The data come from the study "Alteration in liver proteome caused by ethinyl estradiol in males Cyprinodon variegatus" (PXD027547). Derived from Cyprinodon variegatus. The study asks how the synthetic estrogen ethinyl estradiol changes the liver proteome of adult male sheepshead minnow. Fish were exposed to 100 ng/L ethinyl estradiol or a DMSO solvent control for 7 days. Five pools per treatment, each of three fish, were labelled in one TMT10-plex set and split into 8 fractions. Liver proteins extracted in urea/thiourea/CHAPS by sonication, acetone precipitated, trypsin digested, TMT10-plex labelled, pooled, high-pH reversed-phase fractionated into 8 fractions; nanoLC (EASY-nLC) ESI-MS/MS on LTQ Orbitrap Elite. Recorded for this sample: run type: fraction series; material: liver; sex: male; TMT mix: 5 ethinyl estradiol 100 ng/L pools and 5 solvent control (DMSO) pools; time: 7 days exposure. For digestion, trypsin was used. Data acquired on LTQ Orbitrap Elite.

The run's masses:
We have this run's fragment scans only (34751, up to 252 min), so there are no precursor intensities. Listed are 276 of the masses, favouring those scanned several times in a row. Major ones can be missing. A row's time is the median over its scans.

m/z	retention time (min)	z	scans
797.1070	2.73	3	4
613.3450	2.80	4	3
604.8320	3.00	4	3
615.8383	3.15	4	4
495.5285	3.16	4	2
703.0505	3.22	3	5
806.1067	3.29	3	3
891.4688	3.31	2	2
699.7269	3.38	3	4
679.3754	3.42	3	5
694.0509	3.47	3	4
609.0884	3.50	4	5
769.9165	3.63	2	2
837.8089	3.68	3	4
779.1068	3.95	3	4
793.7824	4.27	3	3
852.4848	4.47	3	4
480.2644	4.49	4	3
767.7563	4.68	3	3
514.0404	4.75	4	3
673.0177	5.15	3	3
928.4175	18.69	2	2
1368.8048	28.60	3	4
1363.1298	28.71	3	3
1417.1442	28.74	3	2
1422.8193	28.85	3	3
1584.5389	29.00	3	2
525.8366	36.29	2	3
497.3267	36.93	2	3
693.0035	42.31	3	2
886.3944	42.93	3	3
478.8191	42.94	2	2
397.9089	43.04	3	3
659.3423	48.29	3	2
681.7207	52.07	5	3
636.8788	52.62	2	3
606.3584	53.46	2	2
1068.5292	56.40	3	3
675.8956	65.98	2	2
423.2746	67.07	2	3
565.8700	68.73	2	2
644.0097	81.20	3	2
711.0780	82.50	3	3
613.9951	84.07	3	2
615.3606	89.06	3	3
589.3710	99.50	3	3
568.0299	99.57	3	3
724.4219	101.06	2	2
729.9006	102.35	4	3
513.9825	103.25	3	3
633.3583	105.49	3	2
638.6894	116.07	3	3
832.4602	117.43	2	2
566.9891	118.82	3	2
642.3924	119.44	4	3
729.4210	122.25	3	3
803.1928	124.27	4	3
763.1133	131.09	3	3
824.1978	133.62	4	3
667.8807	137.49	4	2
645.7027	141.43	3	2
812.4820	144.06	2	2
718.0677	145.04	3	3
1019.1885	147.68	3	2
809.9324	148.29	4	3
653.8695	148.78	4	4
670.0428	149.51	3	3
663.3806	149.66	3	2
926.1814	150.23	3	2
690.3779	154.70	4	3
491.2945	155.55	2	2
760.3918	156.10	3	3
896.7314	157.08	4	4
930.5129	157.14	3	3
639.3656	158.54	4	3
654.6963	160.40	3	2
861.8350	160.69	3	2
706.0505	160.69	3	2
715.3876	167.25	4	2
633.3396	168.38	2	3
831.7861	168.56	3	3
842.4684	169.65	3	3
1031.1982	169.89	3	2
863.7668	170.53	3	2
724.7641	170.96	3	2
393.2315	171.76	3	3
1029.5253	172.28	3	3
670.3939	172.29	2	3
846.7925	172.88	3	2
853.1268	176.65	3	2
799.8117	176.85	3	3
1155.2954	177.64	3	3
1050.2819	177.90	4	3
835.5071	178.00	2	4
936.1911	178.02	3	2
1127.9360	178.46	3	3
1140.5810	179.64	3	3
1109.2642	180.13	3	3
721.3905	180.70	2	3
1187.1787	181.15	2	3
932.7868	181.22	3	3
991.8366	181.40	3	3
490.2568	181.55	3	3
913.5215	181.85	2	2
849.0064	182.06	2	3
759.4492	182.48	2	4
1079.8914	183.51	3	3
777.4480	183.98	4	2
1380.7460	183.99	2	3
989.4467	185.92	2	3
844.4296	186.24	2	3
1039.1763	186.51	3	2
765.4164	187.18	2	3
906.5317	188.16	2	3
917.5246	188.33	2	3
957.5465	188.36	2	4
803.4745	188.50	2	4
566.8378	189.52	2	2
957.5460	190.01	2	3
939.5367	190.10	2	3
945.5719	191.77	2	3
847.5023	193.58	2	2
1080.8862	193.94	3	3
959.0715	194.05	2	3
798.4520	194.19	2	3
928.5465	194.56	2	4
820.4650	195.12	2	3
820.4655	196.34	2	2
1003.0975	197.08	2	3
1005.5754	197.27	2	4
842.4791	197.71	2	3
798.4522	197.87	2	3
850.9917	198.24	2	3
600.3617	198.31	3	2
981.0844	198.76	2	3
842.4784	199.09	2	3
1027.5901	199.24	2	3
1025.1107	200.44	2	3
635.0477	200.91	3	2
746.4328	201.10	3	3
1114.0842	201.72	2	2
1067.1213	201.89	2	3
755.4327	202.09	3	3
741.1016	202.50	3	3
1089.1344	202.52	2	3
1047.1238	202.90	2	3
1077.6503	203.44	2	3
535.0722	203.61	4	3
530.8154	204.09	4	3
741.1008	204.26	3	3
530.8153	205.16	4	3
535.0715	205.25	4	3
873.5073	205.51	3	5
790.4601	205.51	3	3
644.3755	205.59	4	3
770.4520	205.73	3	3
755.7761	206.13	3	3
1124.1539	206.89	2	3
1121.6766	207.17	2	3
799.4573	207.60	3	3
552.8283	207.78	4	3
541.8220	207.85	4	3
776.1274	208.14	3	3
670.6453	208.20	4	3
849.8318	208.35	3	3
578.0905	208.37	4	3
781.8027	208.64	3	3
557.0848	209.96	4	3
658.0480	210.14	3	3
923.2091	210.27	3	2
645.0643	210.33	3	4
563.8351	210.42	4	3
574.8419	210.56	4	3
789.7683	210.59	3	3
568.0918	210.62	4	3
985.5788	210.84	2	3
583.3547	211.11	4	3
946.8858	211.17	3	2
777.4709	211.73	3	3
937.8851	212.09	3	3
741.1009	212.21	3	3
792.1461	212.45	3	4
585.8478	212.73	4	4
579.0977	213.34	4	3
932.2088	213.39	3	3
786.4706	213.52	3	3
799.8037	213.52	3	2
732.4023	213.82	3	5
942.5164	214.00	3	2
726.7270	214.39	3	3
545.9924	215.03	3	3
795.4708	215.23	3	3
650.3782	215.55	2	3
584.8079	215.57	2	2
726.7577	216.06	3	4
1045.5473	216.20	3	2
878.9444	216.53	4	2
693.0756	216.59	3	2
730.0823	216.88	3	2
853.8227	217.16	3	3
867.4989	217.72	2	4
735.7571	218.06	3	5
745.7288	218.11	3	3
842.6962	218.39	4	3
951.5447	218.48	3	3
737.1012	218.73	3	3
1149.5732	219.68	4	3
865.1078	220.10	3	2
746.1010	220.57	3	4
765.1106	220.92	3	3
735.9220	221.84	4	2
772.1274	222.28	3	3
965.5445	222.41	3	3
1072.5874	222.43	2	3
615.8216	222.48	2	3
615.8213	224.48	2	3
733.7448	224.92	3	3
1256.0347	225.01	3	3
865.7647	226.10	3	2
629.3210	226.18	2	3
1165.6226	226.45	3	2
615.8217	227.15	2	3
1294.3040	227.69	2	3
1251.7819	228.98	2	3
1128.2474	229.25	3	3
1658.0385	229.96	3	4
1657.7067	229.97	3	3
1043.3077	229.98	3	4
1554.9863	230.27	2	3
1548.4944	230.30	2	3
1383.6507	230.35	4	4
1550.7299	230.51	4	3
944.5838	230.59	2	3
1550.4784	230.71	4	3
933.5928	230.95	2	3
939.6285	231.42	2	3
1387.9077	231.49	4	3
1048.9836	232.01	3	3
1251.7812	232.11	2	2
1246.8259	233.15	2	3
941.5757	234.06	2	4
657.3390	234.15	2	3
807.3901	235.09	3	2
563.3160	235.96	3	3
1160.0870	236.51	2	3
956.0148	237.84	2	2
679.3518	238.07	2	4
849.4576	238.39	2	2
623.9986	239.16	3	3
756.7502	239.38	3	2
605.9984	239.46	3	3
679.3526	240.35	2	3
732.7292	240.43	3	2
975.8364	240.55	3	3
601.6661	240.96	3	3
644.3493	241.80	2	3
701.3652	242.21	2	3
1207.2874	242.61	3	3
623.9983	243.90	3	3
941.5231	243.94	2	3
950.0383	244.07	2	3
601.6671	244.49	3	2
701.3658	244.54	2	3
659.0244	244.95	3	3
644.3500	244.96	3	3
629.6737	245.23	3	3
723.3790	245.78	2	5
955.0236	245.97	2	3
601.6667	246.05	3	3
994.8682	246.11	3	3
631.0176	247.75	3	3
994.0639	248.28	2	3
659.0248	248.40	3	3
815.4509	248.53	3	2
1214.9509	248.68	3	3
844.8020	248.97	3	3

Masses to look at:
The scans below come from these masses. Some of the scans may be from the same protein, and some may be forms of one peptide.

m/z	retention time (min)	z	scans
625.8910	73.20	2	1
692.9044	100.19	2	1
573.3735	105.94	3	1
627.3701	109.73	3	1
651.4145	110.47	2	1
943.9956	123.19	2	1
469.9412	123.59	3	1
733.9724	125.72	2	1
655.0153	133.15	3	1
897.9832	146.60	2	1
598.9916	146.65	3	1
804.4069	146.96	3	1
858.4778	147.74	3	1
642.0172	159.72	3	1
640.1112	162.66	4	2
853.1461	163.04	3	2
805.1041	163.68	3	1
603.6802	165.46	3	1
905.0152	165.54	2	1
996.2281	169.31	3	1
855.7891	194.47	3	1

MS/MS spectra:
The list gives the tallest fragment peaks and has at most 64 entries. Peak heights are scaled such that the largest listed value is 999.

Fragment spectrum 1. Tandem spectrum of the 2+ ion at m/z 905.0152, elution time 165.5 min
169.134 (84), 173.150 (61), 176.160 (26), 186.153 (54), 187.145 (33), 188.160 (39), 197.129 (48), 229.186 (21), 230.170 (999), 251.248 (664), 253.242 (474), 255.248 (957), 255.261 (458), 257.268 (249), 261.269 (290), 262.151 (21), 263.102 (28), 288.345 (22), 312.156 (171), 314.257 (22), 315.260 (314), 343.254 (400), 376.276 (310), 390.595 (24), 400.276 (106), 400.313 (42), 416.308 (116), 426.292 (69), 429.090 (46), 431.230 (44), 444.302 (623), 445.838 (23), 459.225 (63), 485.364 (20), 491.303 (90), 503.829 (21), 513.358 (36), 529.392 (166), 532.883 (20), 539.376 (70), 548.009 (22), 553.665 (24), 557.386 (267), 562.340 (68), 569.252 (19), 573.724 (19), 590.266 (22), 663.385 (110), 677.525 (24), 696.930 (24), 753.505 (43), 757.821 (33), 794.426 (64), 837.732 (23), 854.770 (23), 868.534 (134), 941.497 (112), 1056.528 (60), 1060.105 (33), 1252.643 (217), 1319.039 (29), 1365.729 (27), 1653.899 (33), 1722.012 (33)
Peak labels: 230.170 (whole tag) | 312.156 (int PVD) | 315.260 (a1) | 343.254 (b1) | 376.276 (y1) | 416.308 (a2) | 426.292 (b2-H2O) | 444.302 (b2) | 459.225 (int PVDF) | 491.303 (y2) | 529.392 (a3) | 539.376 (b3-H2O) | 557.386 (b3) | 562.340 (y3) | 590.266 (int PVDFM) | 663.385 (y4) | 753.505 (b5) | 794.426 (y5) | 868.534 (b6) | 941.497 (y6) | 1056.528 (y7) | 1252.643 (y9) | 1365.729 (y10)
Best match: (tmt)-ITLPVDFMTADK(tmt) - near certain

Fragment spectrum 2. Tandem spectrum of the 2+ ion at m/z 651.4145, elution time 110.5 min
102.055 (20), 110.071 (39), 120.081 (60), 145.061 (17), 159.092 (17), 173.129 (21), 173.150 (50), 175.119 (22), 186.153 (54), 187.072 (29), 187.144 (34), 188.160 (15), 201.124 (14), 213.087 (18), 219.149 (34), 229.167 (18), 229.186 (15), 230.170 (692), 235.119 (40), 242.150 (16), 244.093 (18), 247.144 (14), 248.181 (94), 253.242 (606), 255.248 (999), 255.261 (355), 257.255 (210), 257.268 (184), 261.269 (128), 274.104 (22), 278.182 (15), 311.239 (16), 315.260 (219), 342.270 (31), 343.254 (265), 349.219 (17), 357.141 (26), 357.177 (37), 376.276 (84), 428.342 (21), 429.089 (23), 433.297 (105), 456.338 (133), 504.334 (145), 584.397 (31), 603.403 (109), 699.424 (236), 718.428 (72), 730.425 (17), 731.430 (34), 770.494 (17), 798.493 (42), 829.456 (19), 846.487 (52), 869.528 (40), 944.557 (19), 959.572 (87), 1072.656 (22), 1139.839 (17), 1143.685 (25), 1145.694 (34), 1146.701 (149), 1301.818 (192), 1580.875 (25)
Peak labels: nothing assigned
Best match: unassigned

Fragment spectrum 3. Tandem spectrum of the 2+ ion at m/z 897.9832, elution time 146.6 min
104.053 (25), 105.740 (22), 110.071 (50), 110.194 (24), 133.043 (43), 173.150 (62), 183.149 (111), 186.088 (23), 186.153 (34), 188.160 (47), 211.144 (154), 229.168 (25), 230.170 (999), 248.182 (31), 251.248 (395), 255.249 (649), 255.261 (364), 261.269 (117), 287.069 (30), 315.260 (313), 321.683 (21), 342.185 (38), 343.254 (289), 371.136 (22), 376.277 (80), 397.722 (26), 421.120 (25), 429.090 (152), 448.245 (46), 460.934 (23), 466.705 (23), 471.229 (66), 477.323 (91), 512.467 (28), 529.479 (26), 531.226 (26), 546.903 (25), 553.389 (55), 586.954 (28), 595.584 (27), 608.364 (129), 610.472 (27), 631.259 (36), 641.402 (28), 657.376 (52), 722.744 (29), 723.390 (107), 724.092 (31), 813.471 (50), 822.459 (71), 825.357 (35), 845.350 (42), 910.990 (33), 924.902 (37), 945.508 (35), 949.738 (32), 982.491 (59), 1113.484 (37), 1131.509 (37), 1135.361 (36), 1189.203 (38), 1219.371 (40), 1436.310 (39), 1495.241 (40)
Peak labels: 104.053 (imm M) | 133.043 (imm C(cam)) | 230.170 (whole tag) | 315.260 (a1) | 342.185 (int PLM) | 343.254 (b1) | 376.277 (y1) | 421.120 (int MEC(cam)) | 471.229 (int PLME) | 477.323 (y2) | 553.389 (b3) | 608.364 (y3) | 631.259 (int PLMEC(cam)) | 723.390 (y4) | 813.471 (b5) | 822.459 (y5) | 982.491 (y6)
Best match: (tmt)-LPLMEC(cam)VDMTK(tmt) - near certain

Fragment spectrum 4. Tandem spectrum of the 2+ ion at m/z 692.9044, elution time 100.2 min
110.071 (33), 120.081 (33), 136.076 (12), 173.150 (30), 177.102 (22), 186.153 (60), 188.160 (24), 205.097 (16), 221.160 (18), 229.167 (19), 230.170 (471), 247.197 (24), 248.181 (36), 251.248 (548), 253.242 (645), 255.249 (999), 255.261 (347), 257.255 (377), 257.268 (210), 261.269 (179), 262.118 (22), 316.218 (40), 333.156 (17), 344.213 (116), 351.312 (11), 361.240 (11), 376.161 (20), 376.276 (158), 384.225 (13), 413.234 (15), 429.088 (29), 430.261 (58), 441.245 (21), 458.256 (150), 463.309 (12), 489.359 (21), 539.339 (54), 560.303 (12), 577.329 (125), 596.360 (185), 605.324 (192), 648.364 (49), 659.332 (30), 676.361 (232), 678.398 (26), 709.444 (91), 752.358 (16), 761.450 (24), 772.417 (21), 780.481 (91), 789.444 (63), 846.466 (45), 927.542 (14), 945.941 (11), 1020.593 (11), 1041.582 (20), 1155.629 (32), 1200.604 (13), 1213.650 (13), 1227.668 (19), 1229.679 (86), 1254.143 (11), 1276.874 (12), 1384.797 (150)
Peak labels: 120.081 (imm F) | 136.076 (imm Y) | 230.170 (whole tag) | 316.218 (a1) | 333.156 (int NFA) | 344.213 (b1) | 376.276 (y1) | 430.261 (a2) | 458.256 (b2) | 539.339 (y2) | 577.329 (a3) | 596.360 (y3) | 605.324 (b3) | 648.364 (a4) | 659.332 (b4-NH3) | 676.361 (b4) | 709.444 (y4) | 761.450 (a5) | 772.417 (b5-NH3) | 780.481 (y5) | 789.444 (b5) | 846.466 (b6) | 927.542 (y6) | 1384.797 (prec)
Best match: (tmt)-NNFALGYK(tmt) - near certain

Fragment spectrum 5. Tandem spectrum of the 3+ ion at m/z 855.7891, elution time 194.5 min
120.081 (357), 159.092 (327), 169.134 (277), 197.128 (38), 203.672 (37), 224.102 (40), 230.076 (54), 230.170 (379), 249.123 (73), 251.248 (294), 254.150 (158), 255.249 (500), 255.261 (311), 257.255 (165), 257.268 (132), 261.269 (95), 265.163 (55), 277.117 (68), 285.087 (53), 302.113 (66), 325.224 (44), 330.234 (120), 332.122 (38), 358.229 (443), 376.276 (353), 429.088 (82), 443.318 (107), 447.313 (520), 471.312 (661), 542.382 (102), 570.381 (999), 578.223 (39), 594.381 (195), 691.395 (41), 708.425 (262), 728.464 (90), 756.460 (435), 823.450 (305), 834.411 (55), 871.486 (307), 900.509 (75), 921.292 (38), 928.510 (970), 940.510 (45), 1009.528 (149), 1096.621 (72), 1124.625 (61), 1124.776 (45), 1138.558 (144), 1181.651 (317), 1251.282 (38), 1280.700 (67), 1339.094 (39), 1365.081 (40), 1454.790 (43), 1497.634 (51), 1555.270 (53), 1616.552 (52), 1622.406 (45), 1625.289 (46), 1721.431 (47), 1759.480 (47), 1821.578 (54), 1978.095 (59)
Peak labels: 120.081 (imm F) | 159.092 (imm W) | 169.134 (int PV-CO) | 197.128 (int PV) | 230.076 (int DN) | 230.170 (whole tag) | 249.123 (int FE-CO) | 254.150 (int GPV) | 277.117 (int FE) | 302.113 (int WN(deam)) | 330.234 (a1) | 358.229 (b1) | 376.276 (y1) | 443.318 (a2) | 447.313 (y2) | 471.312 (b2) | 542.382 (a3) | 570.381 (b3) | 578.223 (int FEWD) | 594.381 (y3) | 691.395 (y4-NH3) | 708.425 (y4) | 728.464 (a4) | 756.460 (b4) | 823.450 (y5) | 871.486 (b5) | 900.509 (a6) | 928.510 (b6) | 1009.528 (y6) | 1124.625 (b8) | 1181.651 (b9)
Best match: (tmt)-QIVWN(deam)GPVGVFEWDNFAK(tmt) - near certain

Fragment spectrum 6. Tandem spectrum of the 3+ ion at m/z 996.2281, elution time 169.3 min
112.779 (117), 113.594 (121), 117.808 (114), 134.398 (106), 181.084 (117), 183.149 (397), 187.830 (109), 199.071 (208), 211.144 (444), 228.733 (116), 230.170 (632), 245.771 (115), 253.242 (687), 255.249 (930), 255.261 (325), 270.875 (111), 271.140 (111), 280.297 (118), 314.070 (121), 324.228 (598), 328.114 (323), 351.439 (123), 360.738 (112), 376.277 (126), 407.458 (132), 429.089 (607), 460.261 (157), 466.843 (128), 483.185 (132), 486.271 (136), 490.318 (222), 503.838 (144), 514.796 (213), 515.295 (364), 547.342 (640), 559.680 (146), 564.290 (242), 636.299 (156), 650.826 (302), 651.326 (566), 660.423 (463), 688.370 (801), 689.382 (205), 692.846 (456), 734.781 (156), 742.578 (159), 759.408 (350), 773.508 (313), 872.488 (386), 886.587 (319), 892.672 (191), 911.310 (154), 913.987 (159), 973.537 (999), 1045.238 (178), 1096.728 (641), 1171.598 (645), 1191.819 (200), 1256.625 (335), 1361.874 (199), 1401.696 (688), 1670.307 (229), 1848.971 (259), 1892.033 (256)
Peak labels: nothing assigned
Best match: unidentified

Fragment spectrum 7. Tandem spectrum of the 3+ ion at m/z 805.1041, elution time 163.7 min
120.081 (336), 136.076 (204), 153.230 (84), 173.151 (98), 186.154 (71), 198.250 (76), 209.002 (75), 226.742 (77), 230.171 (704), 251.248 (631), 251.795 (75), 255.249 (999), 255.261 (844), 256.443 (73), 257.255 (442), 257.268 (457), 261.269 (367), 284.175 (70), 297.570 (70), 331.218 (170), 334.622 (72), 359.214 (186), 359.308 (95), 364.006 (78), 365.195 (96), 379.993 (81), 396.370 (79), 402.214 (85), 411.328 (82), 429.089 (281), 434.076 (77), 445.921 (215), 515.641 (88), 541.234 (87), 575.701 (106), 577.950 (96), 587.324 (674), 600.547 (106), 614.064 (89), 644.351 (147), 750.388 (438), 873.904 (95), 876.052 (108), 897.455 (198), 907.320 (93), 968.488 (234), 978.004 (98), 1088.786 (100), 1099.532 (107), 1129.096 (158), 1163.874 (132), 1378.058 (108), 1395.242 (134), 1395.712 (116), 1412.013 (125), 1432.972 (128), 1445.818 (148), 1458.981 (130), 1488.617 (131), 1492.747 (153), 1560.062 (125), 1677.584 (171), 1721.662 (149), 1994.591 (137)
Peak labels: 120.081 (imm F) | 136.076 (imm Y) | 230.171 (whole tag) | 331.218 (a1) | 359.214 (b1) | 402.214 (y3-NH3) | 587.324 (b3) | 644.351 (y5) | 750.388 (b4) | 897.455 (b5) | 968.488 (b6) | 1099.532 (b7) | 1445.818 (y10)
Best match: (tmt)-ELDYFAMALEK(tmt)PQRPF - very likely

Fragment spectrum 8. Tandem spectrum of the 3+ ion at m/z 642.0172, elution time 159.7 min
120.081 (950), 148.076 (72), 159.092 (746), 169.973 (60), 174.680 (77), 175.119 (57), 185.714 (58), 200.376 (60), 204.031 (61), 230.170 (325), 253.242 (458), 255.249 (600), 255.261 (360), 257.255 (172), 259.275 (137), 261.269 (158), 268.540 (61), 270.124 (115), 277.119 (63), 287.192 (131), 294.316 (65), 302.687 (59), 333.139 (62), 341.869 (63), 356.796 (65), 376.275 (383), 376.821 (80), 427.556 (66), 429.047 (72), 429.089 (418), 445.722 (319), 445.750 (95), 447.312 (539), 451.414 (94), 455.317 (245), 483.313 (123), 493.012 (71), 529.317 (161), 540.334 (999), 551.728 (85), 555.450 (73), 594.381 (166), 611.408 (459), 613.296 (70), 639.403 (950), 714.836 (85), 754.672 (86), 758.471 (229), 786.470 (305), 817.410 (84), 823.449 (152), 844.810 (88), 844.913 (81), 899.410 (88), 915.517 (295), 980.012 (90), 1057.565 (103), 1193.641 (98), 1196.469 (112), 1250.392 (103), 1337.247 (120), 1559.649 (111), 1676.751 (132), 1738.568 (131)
Relative to scan 5, the neutral mass is about 641.32 Da lighter. The peaks in common include scan 5's y1, y2, y3 and y5. Moved by the same mass: that scan's b6 to 287.192 (b1 here), b8 to 483.313 (b3 here), b9 to 540.334 (b4 here).
Peak labels: 120.081 (imm F) | 159.092 (imm W) | 230.170 (whole tag) | 277.119 (int FE) | 287.192 (b1) | 376.275 (y1) | 447.312 (y2) | 455.317 (a3) | 483.313 (b3) | 540.334 (b4) | 594.381 (y3) | 611.408 (a5) | 639.403 (b5) | 758.471 (a6) | 786.470 (b6) | 823.449 (y5) | 915.517 (b7)
Best match: (tmt)-GPVGVFEWDNFAK(tmt) - near certain

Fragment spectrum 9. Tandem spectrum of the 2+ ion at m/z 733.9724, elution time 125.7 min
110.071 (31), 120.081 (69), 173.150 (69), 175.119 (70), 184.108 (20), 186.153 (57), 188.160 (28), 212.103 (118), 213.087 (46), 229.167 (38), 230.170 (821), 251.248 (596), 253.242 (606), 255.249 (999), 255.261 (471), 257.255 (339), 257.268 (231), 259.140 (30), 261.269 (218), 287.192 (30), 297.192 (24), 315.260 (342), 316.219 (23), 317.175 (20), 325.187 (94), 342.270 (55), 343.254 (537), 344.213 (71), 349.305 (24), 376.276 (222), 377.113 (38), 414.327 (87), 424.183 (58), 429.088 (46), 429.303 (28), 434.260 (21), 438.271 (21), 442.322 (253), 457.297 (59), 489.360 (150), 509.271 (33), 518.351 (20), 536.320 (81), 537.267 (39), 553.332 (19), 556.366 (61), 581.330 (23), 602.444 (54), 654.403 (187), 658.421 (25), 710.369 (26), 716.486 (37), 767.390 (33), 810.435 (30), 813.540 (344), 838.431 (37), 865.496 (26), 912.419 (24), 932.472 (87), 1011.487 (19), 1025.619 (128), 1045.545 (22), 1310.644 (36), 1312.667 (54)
Peak labels: 230.170 (whole tag) | 315.260 (a1) | 325.187 (int PNI) | 343.254 (b1) | 376.276 (y1) | 414.327 (a2) | 424.183 (int PDPN) | 438.271 (int PNII) | 442.322 (b2) | 489.360 (y2) | 537.267 (int PDPNI) | 602.444 (y3) | 654.403 (b4) | 716.486 (y4) | 813.540 (y5) | 865.496 (b6) | 1025.619 (y7)
Best match: (tmt)-IVPDPNIIK(tmt) - near certain
Likely co-fragmented peptide: (tmt)-GFFEGAIAAK(tmt), 2+, precursor 734.93. Ions: 434.260 (b2) | 518.351 (y3) | 581.330 (b3) | 710.369 (b4) | 767.390 (b5) | 838.431 (b6)

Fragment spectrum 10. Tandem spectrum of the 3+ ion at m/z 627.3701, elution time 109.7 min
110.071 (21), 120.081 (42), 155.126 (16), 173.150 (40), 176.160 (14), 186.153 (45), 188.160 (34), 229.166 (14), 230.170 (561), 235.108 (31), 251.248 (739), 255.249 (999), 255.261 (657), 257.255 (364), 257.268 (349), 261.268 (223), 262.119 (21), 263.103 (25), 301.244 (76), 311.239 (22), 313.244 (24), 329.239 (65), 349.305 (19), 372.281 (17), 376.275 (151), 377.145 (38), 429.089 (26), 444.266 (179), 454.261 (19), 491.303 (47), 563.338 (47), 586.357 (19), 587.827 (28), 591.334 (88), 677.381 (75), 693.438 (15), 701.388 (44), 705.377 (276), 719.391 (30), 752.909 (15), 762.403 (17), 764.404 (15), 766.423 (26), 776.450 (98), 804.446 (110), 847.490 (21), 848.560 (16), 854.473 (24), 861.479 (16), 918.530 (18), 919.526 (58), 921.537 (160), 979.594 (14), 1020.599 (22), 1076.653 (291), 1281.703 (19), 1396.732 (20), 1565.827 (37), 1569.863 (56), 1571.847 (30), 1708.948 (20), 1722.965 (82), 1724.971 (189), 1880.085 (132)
Peak labels: 120.081 (imm F) | 230.170 (whole tag) | 301.244 (a1) | 329.239 (b1) | 376.275 (y1) | 377.145 (int DFN) | 444.266 (b2) | 491.303 (y2) | 563.338 (a3) | 586.357 (int PMK(tmt)) | 591.334 (b3) | 677.381 (a4) | 701.388 (int PMK(tmt)D) | 705.377 (b4) | 752.909 (b9++) | 776.450 (a5) | 804.446 (b5) | 848.560 (y3) | 979.594 (y4) | 1076.653 (y5) | 1880.085 (prec)
Best match: (tmt)-VDFNVPMK(tmt)DK(tmt) - near certain

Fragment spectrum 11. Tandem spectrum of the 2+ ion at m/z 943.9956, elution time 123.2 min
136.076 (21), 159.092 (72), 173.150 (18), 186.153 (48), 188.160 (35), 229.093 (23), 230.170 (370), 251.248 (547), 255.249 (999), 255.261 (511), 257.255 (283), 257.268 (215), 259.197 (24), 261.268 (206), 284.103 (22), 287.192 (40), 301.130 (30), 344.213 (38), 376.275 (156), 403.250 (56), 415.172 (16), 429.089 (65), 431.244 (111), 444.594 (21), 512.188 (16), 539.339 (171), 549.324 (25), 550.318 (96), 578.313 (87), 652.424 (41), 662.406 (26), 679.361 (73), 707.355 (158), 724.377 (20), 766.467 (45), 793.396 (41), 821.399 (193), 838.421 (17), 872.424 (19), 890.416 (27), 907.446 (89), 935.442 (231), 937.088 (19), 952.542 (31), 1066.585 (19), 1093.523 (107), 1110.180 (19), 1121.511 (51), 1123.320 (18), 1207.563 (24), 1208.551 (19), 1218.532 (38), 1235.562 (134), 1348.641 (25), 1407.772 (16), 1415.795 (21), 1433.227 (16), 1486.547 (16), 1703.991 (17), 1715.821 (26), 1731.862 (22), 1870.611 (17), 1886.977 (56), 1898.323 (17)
Peak labels: 136.076 (imm Y) | 159.092 (imm W) | 230.170 (whole tag) | 259.197 (a1) | 287.192 (b1) | 344.213 (b2) | 376.275 (y1) | 403.250 (a3) | 415.172 (int NNW) | 431.244 (b3) | 539.339 (y2) | 550.318 (a4) | 578.313 (b4) | 652.424 (y3) | 679.361 (a5) | 707.355 (b5) | 766.467 (y4) | 821.399 (b6) | 907.446 (a7) | 935.442 (b7) | 952.542 (y5) | 1066.585 (y6) | 1093.523 (a8) | 1121.511 (b8) | 1207.563 (a9) | 1218.532 (b9-NH3) | 1235.562 (b9) | 1348.641 (b10) | 1886.977 (prec)
Best match: (tmt)-GGSFENNWNIYK(tmt) - near certain

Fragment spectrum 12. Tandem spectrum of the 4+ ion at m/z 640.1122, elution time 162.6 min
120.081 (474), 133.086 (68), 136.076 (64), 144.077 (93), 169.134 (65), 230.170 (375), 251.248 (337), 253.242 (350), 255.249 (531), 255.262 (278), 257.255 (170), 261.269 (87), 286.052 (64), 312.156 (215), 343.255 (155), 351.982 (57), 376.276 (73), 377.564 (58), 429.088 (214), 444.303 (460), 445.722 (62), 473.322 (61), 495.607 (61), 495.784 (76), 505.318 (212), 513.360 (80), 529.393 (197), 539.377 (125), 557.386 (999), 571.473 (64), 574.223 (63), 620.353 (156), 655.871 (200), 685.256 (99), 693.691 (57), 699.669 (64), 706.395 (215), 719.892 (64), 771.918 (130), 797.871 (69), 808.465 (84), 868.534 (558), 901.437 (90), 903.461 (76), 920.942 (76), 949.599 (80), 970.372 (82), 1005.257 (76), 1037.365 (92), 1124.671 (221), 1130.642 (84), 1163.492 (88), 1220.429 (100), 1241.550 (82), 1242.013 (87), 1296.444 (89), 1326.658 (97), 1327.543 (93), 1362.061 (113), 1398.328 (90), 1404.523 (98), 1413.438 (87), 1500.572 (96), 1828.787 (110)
Against scan 1, this peptide measures about 748.40 Da heavier. The peaks in common include scan 1's b1, b2, b3, b6 and y1.
Peak labels: 120.081 (imm F) | 230.170 (whole tag) | 312.156 (int PVD) | 343.255 (b1) | 376.276 (y1) | 444.303 (b2) | 505.318 (y2) | 529.393 (a3) | 539.377 (b3-H2O) | 557.386 (b3) | 655.871 (y7++) | 706.395 (y8++) | 771.918 (y9++) | 868.534 (b6) | 1124.671 (y5)
Best match: (tmt)-ITLPVDFMTADK(tmt)FDEK(tmt) - near certain

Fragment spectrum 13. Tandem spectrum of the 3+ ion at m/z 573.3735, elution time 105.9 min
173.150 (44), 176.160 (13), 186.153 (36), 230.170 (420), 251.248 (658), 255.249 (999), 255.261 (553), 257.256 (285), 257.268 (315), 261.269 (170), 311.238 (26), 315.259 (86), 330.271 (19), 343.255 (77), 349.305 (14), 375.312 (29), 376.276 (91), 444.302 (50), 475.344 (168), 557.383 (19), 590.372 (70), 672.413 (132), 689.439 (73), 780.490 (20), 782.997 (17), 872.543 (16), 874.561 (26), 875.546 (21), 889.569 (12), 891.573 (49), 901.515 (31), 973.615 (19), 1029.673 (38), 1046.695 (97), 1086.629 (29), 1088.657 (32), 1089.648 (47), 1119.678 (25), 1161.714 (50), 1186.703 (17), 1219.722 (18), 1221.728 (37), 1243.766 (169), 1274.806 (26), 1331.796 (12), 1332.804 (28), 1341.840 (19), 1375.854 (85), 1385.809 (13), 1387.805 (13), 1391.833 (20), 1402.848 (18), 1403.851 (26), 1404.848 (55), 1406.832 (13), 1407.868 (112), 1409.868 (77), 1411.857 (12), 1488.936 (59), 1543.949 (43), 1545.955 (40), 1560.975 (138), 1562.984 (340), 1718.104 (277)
Peak labels: 230.170 (whole tag) | 315.259 (a1) | 343.255 (b1) | 376.276 (y1) | 444.302 (b2) | 475.344 (y2) | 557.383 (b3) | 590.372 (y3) | 672.413 (b4) | 689.439 (y4) | 1029.673 (b5) | 1046.695 (y5) | 1161.714 (y6) | 1243.766 (b7) | 1274.806 (y7) | 1375.854 (y8) | 1718.104 (prec)
Best match: (tmt)-LTLDK(tmt)VDVK(tmt) - near certain

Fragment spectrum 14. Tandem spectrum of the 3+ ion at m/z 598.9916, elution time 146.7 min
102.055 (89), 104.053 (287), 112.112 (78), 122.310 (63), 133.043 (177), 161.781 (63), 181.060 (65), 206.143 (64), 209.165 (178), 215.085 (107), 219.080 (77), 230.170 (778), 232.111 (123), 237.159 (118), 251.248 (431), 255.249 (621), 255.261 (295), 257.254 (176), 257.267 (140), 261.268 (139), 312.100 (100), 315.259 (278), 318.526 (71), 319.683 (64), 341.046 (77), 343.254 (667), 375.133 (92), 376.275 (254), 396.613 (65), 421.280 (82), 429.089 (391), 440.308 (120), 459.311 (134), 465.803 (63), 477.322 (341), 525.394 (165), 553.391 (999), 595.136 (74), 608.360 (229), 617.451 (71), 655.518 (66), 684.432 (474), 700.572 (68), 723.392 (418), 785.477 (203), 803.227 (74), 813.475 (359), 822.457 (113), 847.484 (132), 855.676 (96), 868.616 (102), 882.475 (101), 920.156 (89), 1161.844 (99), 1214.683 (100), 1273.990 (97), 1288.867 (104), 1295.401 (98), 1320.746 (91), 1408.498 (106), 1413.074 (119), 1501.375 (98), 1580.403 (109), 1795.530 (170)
The same neutral mass as scan 3, in a different charge state and at about the same time. The peaks in common include scan 3's b1, b3, b5, y1, y2, y3, y4 and y5.
Peak labels: 102.055 (imm E) | 104.053 (imm M) | 133.043 (imm C(cam)) | 230.170 (whole tag) | 315.259 (a1) | 343.254 (b1) | 375.133 (int C(cam)VD) | 376.275 (y1) | 440.308 (b2) | 459.311 (y2-H2O) | 477.322 (y2) | 525.394 (a3) | 553.391 (b3) | 608.360 (y3) | 684.432 (b4) | 723.392 (y4) | 785.477 (a5) | 813.475 (b5) | 822.457 (y5)
Best match: (tmt)-LPLMEC(cam)VDMTK(tmt) - near certain

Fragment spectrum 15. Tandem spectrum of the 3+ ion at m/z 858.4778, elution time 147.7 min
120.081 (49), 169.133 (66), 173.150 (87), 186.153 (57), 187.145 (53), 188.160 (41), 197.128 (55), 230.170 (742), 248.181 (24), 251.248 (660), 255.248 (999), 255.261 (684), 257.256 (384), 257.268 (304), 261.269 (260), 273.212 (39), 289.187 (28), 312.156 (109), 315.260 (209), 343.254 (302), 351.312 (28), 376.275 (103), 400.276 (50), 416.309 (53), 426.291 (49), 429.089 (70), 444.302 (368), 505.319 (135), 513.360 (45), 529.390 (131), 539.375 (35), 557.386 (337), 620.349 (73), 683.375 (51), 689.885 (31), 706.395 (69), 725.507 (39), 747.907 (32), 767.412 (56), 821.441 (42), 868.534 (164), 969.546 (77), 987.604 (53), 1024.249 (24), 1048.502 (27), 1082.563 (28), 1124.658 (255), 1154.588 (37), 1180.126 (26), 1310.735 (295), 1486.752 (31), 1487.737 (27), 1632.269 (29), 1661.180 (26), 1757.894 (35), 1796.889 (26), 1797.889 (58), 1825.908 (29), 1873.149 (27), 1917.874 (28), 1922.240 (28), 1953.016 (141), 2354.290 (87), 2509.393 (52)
Against scan 12, the neutral mass is about 15.99 Da heavier. The peaks in common include that scan's b1, b2, b3, b6, y1, y2 and y8++.
Peak labels: 120.081 (imm F) | 230.170 (whole tag) | 312.156 (int PVD) | 315.260 (a1) | 343.254 (b1) | 376.275 (y1) | 416.309 (a2) | 426.291 (b2-H2O) | 444.302 (b2) | 505.319 (y2) | 529.390 (a3) | 539.375 (b3-H2O) | 557.386 (b3) | 620.349 (y3) | 706.395 (y8++) | 767.412 (y4) | 868.534 (b6) | 1310.735 (y7)
Best match: (tmt)-ITLPVDFM(ox)TADK(tmt)FDEK(tmt) - near certain

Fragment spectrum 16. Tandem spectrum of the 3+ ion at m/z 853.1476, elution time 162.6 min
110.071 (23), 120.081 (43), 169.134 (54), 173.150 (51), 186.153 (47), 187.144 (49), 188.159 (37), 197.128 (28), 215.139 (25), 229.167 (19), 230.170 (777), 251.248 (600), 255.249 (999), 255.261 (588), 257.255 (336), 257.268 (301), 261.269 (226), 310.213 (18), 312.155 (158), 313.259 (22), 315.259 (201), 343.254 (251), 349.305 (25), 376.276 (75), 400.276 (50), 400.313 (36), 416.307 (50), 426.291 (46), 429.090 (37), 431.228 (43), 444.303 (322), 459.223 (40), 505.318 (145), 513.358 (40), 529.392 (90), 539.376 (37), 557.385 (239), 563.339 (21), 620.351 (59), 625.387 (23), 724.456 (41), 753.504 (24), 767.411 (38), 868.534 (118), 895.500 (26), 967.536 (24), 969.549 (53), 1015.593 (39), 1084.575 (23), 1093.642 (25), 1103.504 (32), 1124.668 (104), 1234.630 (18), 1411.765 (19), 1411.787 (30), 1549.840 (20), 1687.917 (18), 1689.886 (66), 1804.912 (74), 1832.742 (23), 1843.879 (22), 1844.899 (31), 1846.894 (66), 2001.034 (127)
The same neutral mass as scan 12, in a different charge state and at about the same time. Recurring here: that scan's b1, b2, b3, b6, y1, y2 and y5.
Peak labels: 120.081 (imm F) | 230.170 (whole tag) | 310.213 (int LPV) | 312.155 (int PVD) | 315.259 (a1) | 343.254 (b1) | 376.276 (y1) | 416.307 (a2) | 426.291 (b2-H2O) | 444.303 (b2) | 459.223 (int PVDF) | 505.318 (y2) | 529.392 (a3) | 539.376 (b3-H2O) | 557.385 (b3) | 620.351 (y3) | 753.504 (b5) | 767.411 (y4) | 868.534 (b6) | 969.549 (b13++) | 1015.593 (b7) | 1124.668 (y5) | 1411.787 (y8) | 1689.886 (y10) | 1804.912 (y11) | 2001.034 (y13)
Best match: (tmt)-ITLPVDFMTADK(tmt)FDEK(tmt) - near certain

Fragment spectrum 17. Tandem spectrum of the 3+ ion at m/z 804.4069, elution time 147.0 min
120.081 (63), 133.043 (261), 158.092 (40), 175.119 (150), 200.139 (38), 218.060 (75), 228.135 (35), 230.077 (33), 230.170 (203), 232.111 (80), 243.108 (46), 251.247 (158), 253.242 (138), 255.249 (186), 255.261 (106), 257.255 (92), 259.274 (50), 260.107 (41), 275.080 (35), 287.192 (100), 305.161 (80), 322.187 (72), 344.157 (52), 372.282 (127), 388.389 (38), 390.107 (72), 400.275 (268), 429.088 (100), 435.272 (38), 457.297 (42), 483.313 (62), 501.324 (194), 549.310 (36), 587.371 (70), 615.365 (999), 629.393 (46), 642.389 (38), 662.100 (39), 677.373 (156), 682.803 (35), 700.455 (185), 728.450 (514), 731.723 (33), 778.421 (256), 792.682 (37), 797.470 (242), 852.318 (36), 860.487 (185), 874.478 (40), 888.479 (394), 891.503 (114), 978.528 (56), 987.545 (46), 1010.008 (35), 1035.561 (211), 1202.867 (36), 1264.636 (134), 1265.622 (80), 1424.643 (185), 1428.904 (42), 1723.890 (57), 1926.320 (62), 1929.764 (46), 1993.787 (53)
Peak labels: 120.081 (imm F) | 133.043 (imm C(cam)) | 158.092 (y1-NH3) | 175.119 (y1) | 200.139 (int NL-CO) | 218.060 (int C(cam)G) | 228.135 (int NL) | 230.077 (int GGD) | 230.170 (whole tag) | 232.111 (int C(cam)V-CO) | 243.108 (int GAN) | 260.107 (int C(cam)V) | 275.080 (int C(cam)GG) | 287.192 (b1) | 305.161 (y2-NH3) | 322.187 (y2) | 344.157 (int TGAN) | 372.282 (a2) | 390.107 (int C(cam)GGD) | 400.275 (b2) | 435.272 (y3) | 483.313 (b3-H2O) | 501.324 (b3) | 549.310 (y4) | 587.371 (a4) | 615.365 (b4) | 677.373 (y6) | 700.455 (a5) | 728.450 (b5) | 778.421 (y7) | 860.487 (a6) | 874.478 (y8-NH3) | 888.479 (b6) | 891.503 (y8) | 978.528 (y9) | 987.545 (b7) | 1035.561 (y10) | 1264.636 (y13)
Best match: (tmt)-GITNLC(cam)VC(cam)GGDGSLTGANIFR - near certain

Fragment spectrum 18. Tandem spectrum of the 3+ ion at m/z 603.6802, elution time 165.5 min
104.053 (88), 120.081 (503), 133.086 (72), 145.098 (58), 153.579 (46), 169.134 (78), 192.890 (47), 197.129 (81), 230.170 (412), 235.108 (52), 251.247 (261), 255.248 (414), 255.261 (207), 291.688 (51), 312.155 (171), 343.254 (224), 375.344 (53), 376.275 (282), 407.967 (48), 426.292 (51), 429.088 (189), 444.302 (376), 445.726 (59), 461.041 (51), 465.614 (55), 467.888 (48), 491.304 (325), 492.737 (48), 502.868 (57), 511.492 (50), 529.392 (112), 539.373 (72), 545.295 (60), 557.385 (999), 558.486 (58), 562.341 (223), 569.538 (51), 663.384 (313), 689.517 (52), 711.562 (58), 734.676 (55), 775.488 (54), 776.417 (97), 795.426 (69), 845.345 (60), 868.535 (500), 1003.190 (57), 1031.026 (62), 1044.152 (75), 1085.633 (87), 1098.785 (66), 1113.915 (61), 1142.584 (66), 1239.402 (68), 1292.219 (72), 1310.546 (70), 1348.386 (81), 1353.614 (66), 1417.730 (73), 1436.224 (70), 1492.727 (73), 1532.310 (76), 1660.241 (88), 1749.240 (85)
Same neutral mass as scan 1, at another charge and at about the same time. Recurring here: scan 1's b1, b2, b3, b6, y1, y2, y3 and y4.
Peak labels: 104.053 (imm M) | 120.081 (imm F) | 169.134 (int PV-CO) | 197.129 (int PV) | 230.170 (whole tag) | 312.155 (int PVD) | 343.254 (b1) | 376.275 (y1) | 426.292 (b2-H2O) | 444.302 (b2) | 491.304 (y2) | 529.392 (a3) | 539.373 (b3-H2O) | 557.385 (b3) | 562.341 (y3) | 663.384 (y4) | 776.417 (y5-H2O) | 868.535 (b6)
Best match: (tmt)-ITLPVDFMTADK(tmt) - near certain

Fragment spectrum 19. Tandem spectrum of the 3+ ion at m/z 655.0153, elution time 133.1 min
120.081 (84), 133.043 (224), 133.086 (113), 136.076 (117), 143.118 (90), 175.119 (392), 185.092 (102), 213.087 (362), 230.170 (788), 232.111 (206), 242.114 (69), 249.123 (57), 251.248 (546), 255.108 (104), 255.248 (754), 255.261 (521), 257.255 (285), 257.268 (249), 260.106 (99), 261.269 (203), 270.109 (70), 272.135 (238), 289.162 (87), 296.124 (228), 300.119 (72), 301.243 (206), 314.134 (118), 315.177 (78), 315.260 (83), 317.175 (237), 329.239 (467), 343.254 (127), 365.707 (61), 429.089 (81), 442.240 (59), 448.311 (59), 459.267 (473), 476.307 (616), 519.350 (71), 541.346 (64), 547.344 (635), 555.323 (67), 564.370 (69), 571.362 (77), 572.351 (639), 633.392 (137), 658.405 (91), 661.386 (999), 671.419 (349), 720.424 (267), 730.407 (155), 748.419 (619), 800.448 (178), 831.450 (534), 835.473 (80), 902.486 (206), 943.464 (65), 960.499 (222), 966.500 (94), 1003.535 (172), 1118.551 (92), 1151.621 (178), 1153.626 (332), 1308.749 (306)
Peak labels: 120.081 (imm F) | 133.043 (imm C(cam)) | 175.119 (y1) | 185.092 (int SP) | 213.087 (int PD) | 230.170 (whole tag) | 232.111 (int C(cam)V-CO) | 260.106 (int C(cam)V) | 272.135 (y2-NH3) | 289.162 (y2) | 296.124 (int PDT-H2O) | 300.119 (int SPD) | 301.243 (a1) | 314.134 (int PDT) | 329.239 (b1) | 442.240 (y4-NH3) | 448.311 (a2) | 459.267 (y4) | 476.307 (b2) | 519.350 (a3) | 547.344 (b3) | 555.323 (y5-NH3) | 572.351 (y5) | 633.392 (a4) | 661.386 (b4) | 671.419 (y6) | 720.424 (a5) | 730.407 (b5-H2O) | 748.419 (b5) | 831.450 (y7) | 902.486 (y8) | 943.464 (b7-NH3) | 960.499 (b7) | 1003.535 (y9)
Best match: (tmt)-VFANSPDTAC(cam)VLGLNR - near certain

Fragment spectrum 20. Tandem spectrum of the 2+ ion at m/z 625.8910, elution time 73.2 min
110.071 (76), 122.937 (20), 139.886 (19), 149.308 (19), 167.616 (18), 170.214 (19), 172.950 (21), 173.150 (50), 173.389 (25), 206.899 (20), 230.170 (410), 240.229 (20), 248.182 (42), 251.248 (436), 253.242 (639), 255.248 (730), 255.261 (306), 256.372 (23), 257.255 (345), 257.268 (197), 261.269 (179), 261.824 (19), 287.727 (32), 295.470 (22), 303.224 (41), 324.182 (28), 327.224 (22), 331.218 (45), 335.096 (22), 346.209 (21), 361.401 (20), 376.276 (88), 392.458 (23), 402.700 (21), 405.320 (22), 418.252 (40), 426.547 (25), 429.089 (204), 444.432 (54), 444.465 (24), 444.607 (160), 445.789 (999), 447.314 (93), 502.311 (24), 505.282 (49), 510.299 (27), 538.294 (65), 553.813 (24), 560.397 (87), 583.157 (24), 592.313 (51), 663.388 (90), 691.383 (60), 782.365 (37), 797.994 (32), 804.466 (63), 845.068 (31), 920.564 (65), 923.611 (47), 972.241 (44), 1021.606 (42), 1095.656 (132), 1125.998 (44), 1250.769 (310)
Peak labels: 230.170 (whole tag) | 303.224 (a1) | 331.218 (b1) | 376.276 (y1) | 418.252 (b2) | 447.314 (y2) | 505.282 (b3) | 560.397 (y3) | 592.313 (b4) | 663.388 (a5) | 691.383 (b5) | 804.466 (b6) | 920.564 (y7) | 1250.769 (prec)
Best match: (tmt)-TSSSVLAK(tmt) - very likely

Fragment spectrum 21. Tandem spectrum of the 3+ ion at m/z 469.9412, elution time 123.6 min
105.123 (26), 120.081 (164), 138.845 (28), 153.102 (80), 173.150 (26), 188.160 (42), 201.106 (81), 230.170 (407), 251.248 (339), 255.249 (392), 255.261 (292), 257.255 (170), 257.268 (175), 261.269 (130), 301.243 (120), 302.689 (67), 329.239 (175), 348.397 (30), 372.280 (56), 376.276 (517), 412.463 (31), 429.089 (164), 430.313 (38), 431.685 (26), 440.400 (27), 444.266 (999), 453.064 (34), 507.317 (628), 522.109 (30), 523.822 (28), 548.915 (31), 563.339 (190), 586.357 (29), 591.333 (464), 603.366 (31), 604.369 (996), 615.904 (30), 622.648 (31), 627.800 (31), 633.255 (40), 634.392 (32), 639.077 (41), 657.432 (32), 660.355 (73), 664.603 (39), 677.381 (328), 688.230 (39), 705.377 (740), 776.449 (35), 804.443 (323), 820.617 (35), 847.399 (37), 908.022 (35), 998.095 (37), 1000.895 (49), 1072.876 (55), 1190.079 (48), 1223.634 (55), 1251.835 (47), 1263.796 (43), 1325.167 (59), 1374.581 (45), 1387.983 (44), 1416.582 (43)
Relative to scan 10, the neutral mass is about 472.29 Da lighter. The peaks in common include scan 10's b1, b2, b3, b4, b5 and y1. Moved by the same mass: scan 10's y4 to 507.317 (y2 here), y5 to 604.369 (y3 here).
Peak labels: 120.081 (imm F) | 230.170 (whole tag) | 301.243 (a1) | 302.689 (y3++) | 329.239 (b1) | 376.276 (y1) | 444.266 (b2) | 507.317 (y2) | 563.339 (a3) | 586.357 (y3-H2O) | 591.333 (b3) | 604.369 (y3) | 677.381 (a4) | 705.377 (b4) | 776.449 (a5) | 804.443 (b5)
Best match: (tmt)-VDFNVPMK(tmt) - near certain

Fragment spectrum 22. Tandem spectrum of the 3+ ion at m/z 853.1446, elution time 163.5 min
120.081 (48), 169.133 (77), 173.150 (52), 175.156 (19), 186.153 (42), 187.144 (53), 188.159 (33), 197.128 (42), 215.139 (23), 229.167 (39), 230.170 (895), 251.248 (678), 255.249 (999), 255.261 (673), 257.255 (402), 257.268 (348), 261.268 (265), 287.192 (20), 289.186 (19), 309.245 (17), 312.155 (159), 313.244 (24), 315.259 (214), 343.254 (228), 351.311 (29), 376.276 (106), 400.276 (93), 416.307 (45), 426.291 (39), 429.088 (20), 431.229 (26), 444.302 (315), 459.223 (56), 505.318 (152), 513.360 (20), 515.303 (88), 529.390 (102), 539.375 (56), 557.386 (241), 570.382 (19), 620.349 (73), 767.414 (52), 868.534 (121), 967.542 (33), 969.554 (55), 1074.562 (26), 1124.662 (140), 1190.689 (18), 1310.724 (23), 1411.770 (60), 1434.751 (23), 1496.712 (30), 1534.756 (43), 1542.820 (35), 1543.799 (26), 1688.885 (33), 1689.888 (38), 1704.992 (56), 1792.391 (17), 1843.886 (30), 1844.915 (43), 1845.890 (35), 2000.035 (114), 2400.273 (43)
Same neutral mass as scan 12, at another charge. Recurring here: scan 12's b1, b2, b3, b6, y1, y2 and y5.
Peak labels: 120.081 (imm F) | 230.170 (whole tag) | 312.155 (int PVD) | 315.259 (a1) | 343.254 (b1) | 376.276 (y1) | 416.307 (a2) | 426.291 (b2-H2O) | 444.302 (b2) | 459.223 (int PVDF) | 505.318 (y2) | 529.390 (a3) | 539.375 (b3-H2O) | 557.386 (b3) | 620.349 (y3) | 767.414 (y4) | 868.534 (b6) | 1124.662 (y5) | 1310.724 (y7) | 1542.820 (y9) | 1689.888 (y10)
Best match: (tmt)-ITLPVDFMTADK(tmt)FDEK(tmt) - near certain

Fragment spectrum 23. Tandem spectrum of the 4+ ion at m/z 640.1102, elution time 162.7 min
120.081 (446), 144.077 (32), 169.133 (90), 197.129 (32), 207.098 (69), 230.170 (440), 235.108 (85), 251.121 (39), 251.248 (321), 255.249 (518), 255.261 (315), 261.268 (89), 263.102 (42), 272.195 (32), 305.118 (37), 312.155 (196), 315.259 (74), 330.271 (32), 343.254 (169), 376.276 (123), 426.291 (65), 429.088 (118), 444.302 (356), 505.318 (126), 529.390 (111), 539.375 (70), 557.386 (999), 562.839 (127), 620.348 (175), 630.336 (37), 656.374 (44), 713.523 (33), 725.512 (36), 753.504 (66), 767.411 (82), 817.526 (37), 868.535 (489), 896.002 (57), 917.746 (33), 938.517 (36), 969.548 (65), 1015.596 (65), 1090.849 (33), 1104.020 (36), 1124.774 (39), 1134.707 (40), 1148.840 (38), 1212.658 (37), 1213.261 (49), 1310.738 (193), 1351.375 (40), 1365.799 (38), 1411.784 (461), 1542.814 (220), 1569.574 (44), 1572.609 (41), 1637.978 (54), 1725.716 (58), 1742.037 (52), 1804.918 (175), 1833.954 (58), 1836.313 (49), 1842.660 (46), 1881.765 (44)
The same neutral mass as scan 22, at another charge. Shared peaks include scan 22's b3, b6, y1, y2, y3, y4, y7 and y9.
Peak labels: 120.081 (imm F) | 169.133 (int PV-CO) | 197.129 (int PV) | 230.170 (whole tag) | 235.108 (int DF-CO) | 263.102 (int DF) | 312.155 (int PVD) | 315.259 (a1) | 343.254 (b1) | 376.276 (y1) | 426.291 (b2-H2O) | 444.302 (b2) | 505.318 (y2) | 529.390 (a3) | 539.375 (b3-H2O) | 557.386 (b3) | 562.839 (y5++) | 620.348 (y3) | 725.512 (a5) | 753.504 (b5) | 767.411 (y4) | 868.535 (b6) | 896.002 (b12++) | 969.548 (b13++) | 1015.596 (b7) | 1310.738 (y7) | 1411.784 (y8) | 1542.814 (y9) | 1804.918 (y11)
Best match: (tmt)-ITLPVDFMTADK(tmt)FDEK(tmt) - near certain

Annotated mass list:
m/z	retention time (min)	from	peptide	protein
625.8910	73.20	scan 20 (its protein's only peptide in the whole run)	(tmt)-TSSSVLAK(tmt)	Structural maintenance of chromosomes protein (A0A3Q2G6I9) (rests on one peptide)
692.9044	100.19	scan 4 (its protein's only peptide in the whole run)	(tmt)-NNFALGYK(tmt)	Non-selective voltage-gated ion channel VDAC3 (A0A3Q2DST4) (rests on one peptide)
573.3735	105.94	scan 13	(tmt)-LTLDK(tmt)VDVK(tmt)	Phosphoglycerate kinase (A0A3Q2CFU7)
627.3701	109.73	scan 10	(tmt)-VDFNVPMK(tmt)DK(tmt)	Phosphoglycerate kinase (A0A3Q2CFU7)
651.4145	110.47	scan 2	unknown	-
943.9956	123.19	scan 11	(tmt)-GGSFENNWNIYK(tmt)	ATP-dependent 6-phosphofructokinase (A0A3Q2GNP6)
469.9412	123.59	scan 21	(tmt)-VDFNVPMK(tmt)	Phosphoglycerate kinase (A0A3Q2CFU7)
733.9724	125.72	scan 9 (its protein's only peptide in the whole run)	(tmt)-IVPDPNIIK(tmt)	RNA helicase (A0A3Q2CY18) (rests on one peptide)
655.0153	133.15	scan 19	(tmt)-VFANSPDTAC(cam)VLGLNR	ATP-dependent 6-phosphofructokinase (A0A3Q2GNP6)
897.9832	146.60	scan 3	(tmt)-LPLMEC(cam)VDMTK(tmt)	ATP-dependent 6-phosphofructokinase (A0A3Q2GNP6)
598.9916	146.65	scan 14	(tmt)-LPLMEC(cam)VDMTK(tmt)	ATP-dependent 6-phosphofructokinase (A0A3Q2GNP6)
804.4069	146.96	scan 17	(tmt)-GITNLC(cam)VC(cam)GGDGSLTGANIFR	ATP-dependent 6-phosphofructokinase (A0A3Q2GNP6)
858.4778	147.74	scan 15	(tmt)-ITLPVDFM(ox)TADK(tmt)FDEK(tmt)	Phosphoglycerate kinase (A0A3Q2CFU7)
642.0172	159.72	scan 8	(tmt)-GPVGVFEWDNFAK(tmt)	Phosphoglycerate kinase (A0A3Q2CFU7)
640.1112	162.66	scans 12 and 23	(tmt)-ITLPVDFMTADK(tmt)FDEK(tmt)	Phosphoglycerate kinase (A0A3Q2CFU7)
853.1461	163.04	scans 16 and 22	(tmt)-ITLPVDFMTADK(tmt)FDEK(tmt)	Phosphoglycerate kinase (A0A3Q2CFU7)
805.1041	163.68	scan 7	(tmt)-ELDYFAMALEK(tmt)PQRPF	Phosphoglycerate kinase (A0A3Q2CFU7)
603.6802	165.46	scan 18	(tmt)-ITLPVDFMTADK(tmt)	Phosphoglycerate kinase (A0A3Q2CFU7)
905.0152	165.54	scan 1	(tmt)-ITLPVDFMTADK(tmt)	Phosphoglycerate kinase (A0A3Q2CFU7)
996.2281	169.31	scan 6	unknown	-
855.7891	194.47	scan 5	(tmt)-QIVWN(deam)GPVGVFEWDNFAK(tmt)	Phosphoglycerate kinase (A0A3Q2CFU7)

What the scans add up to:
- Scans 1, 5, 7, 8, 10, 12, 13, 15, 16, 18, 21, 22 and 23: 8 peptides of Phosphoglycerate kinase (A0A3Q2CFU7). These scans cover residues 7-15, 23-32, 193-208, 280-295 and 333-350 of its 417 residues.
- Scans 3, 11, 14, 17 and 19: 4 peptides of ATP-dependent 6-phosphofructokinase (A0A3Q2GNP6). These scans cover residues 109-129, 346-356, 375-386 and 699-714 of its 780 residues.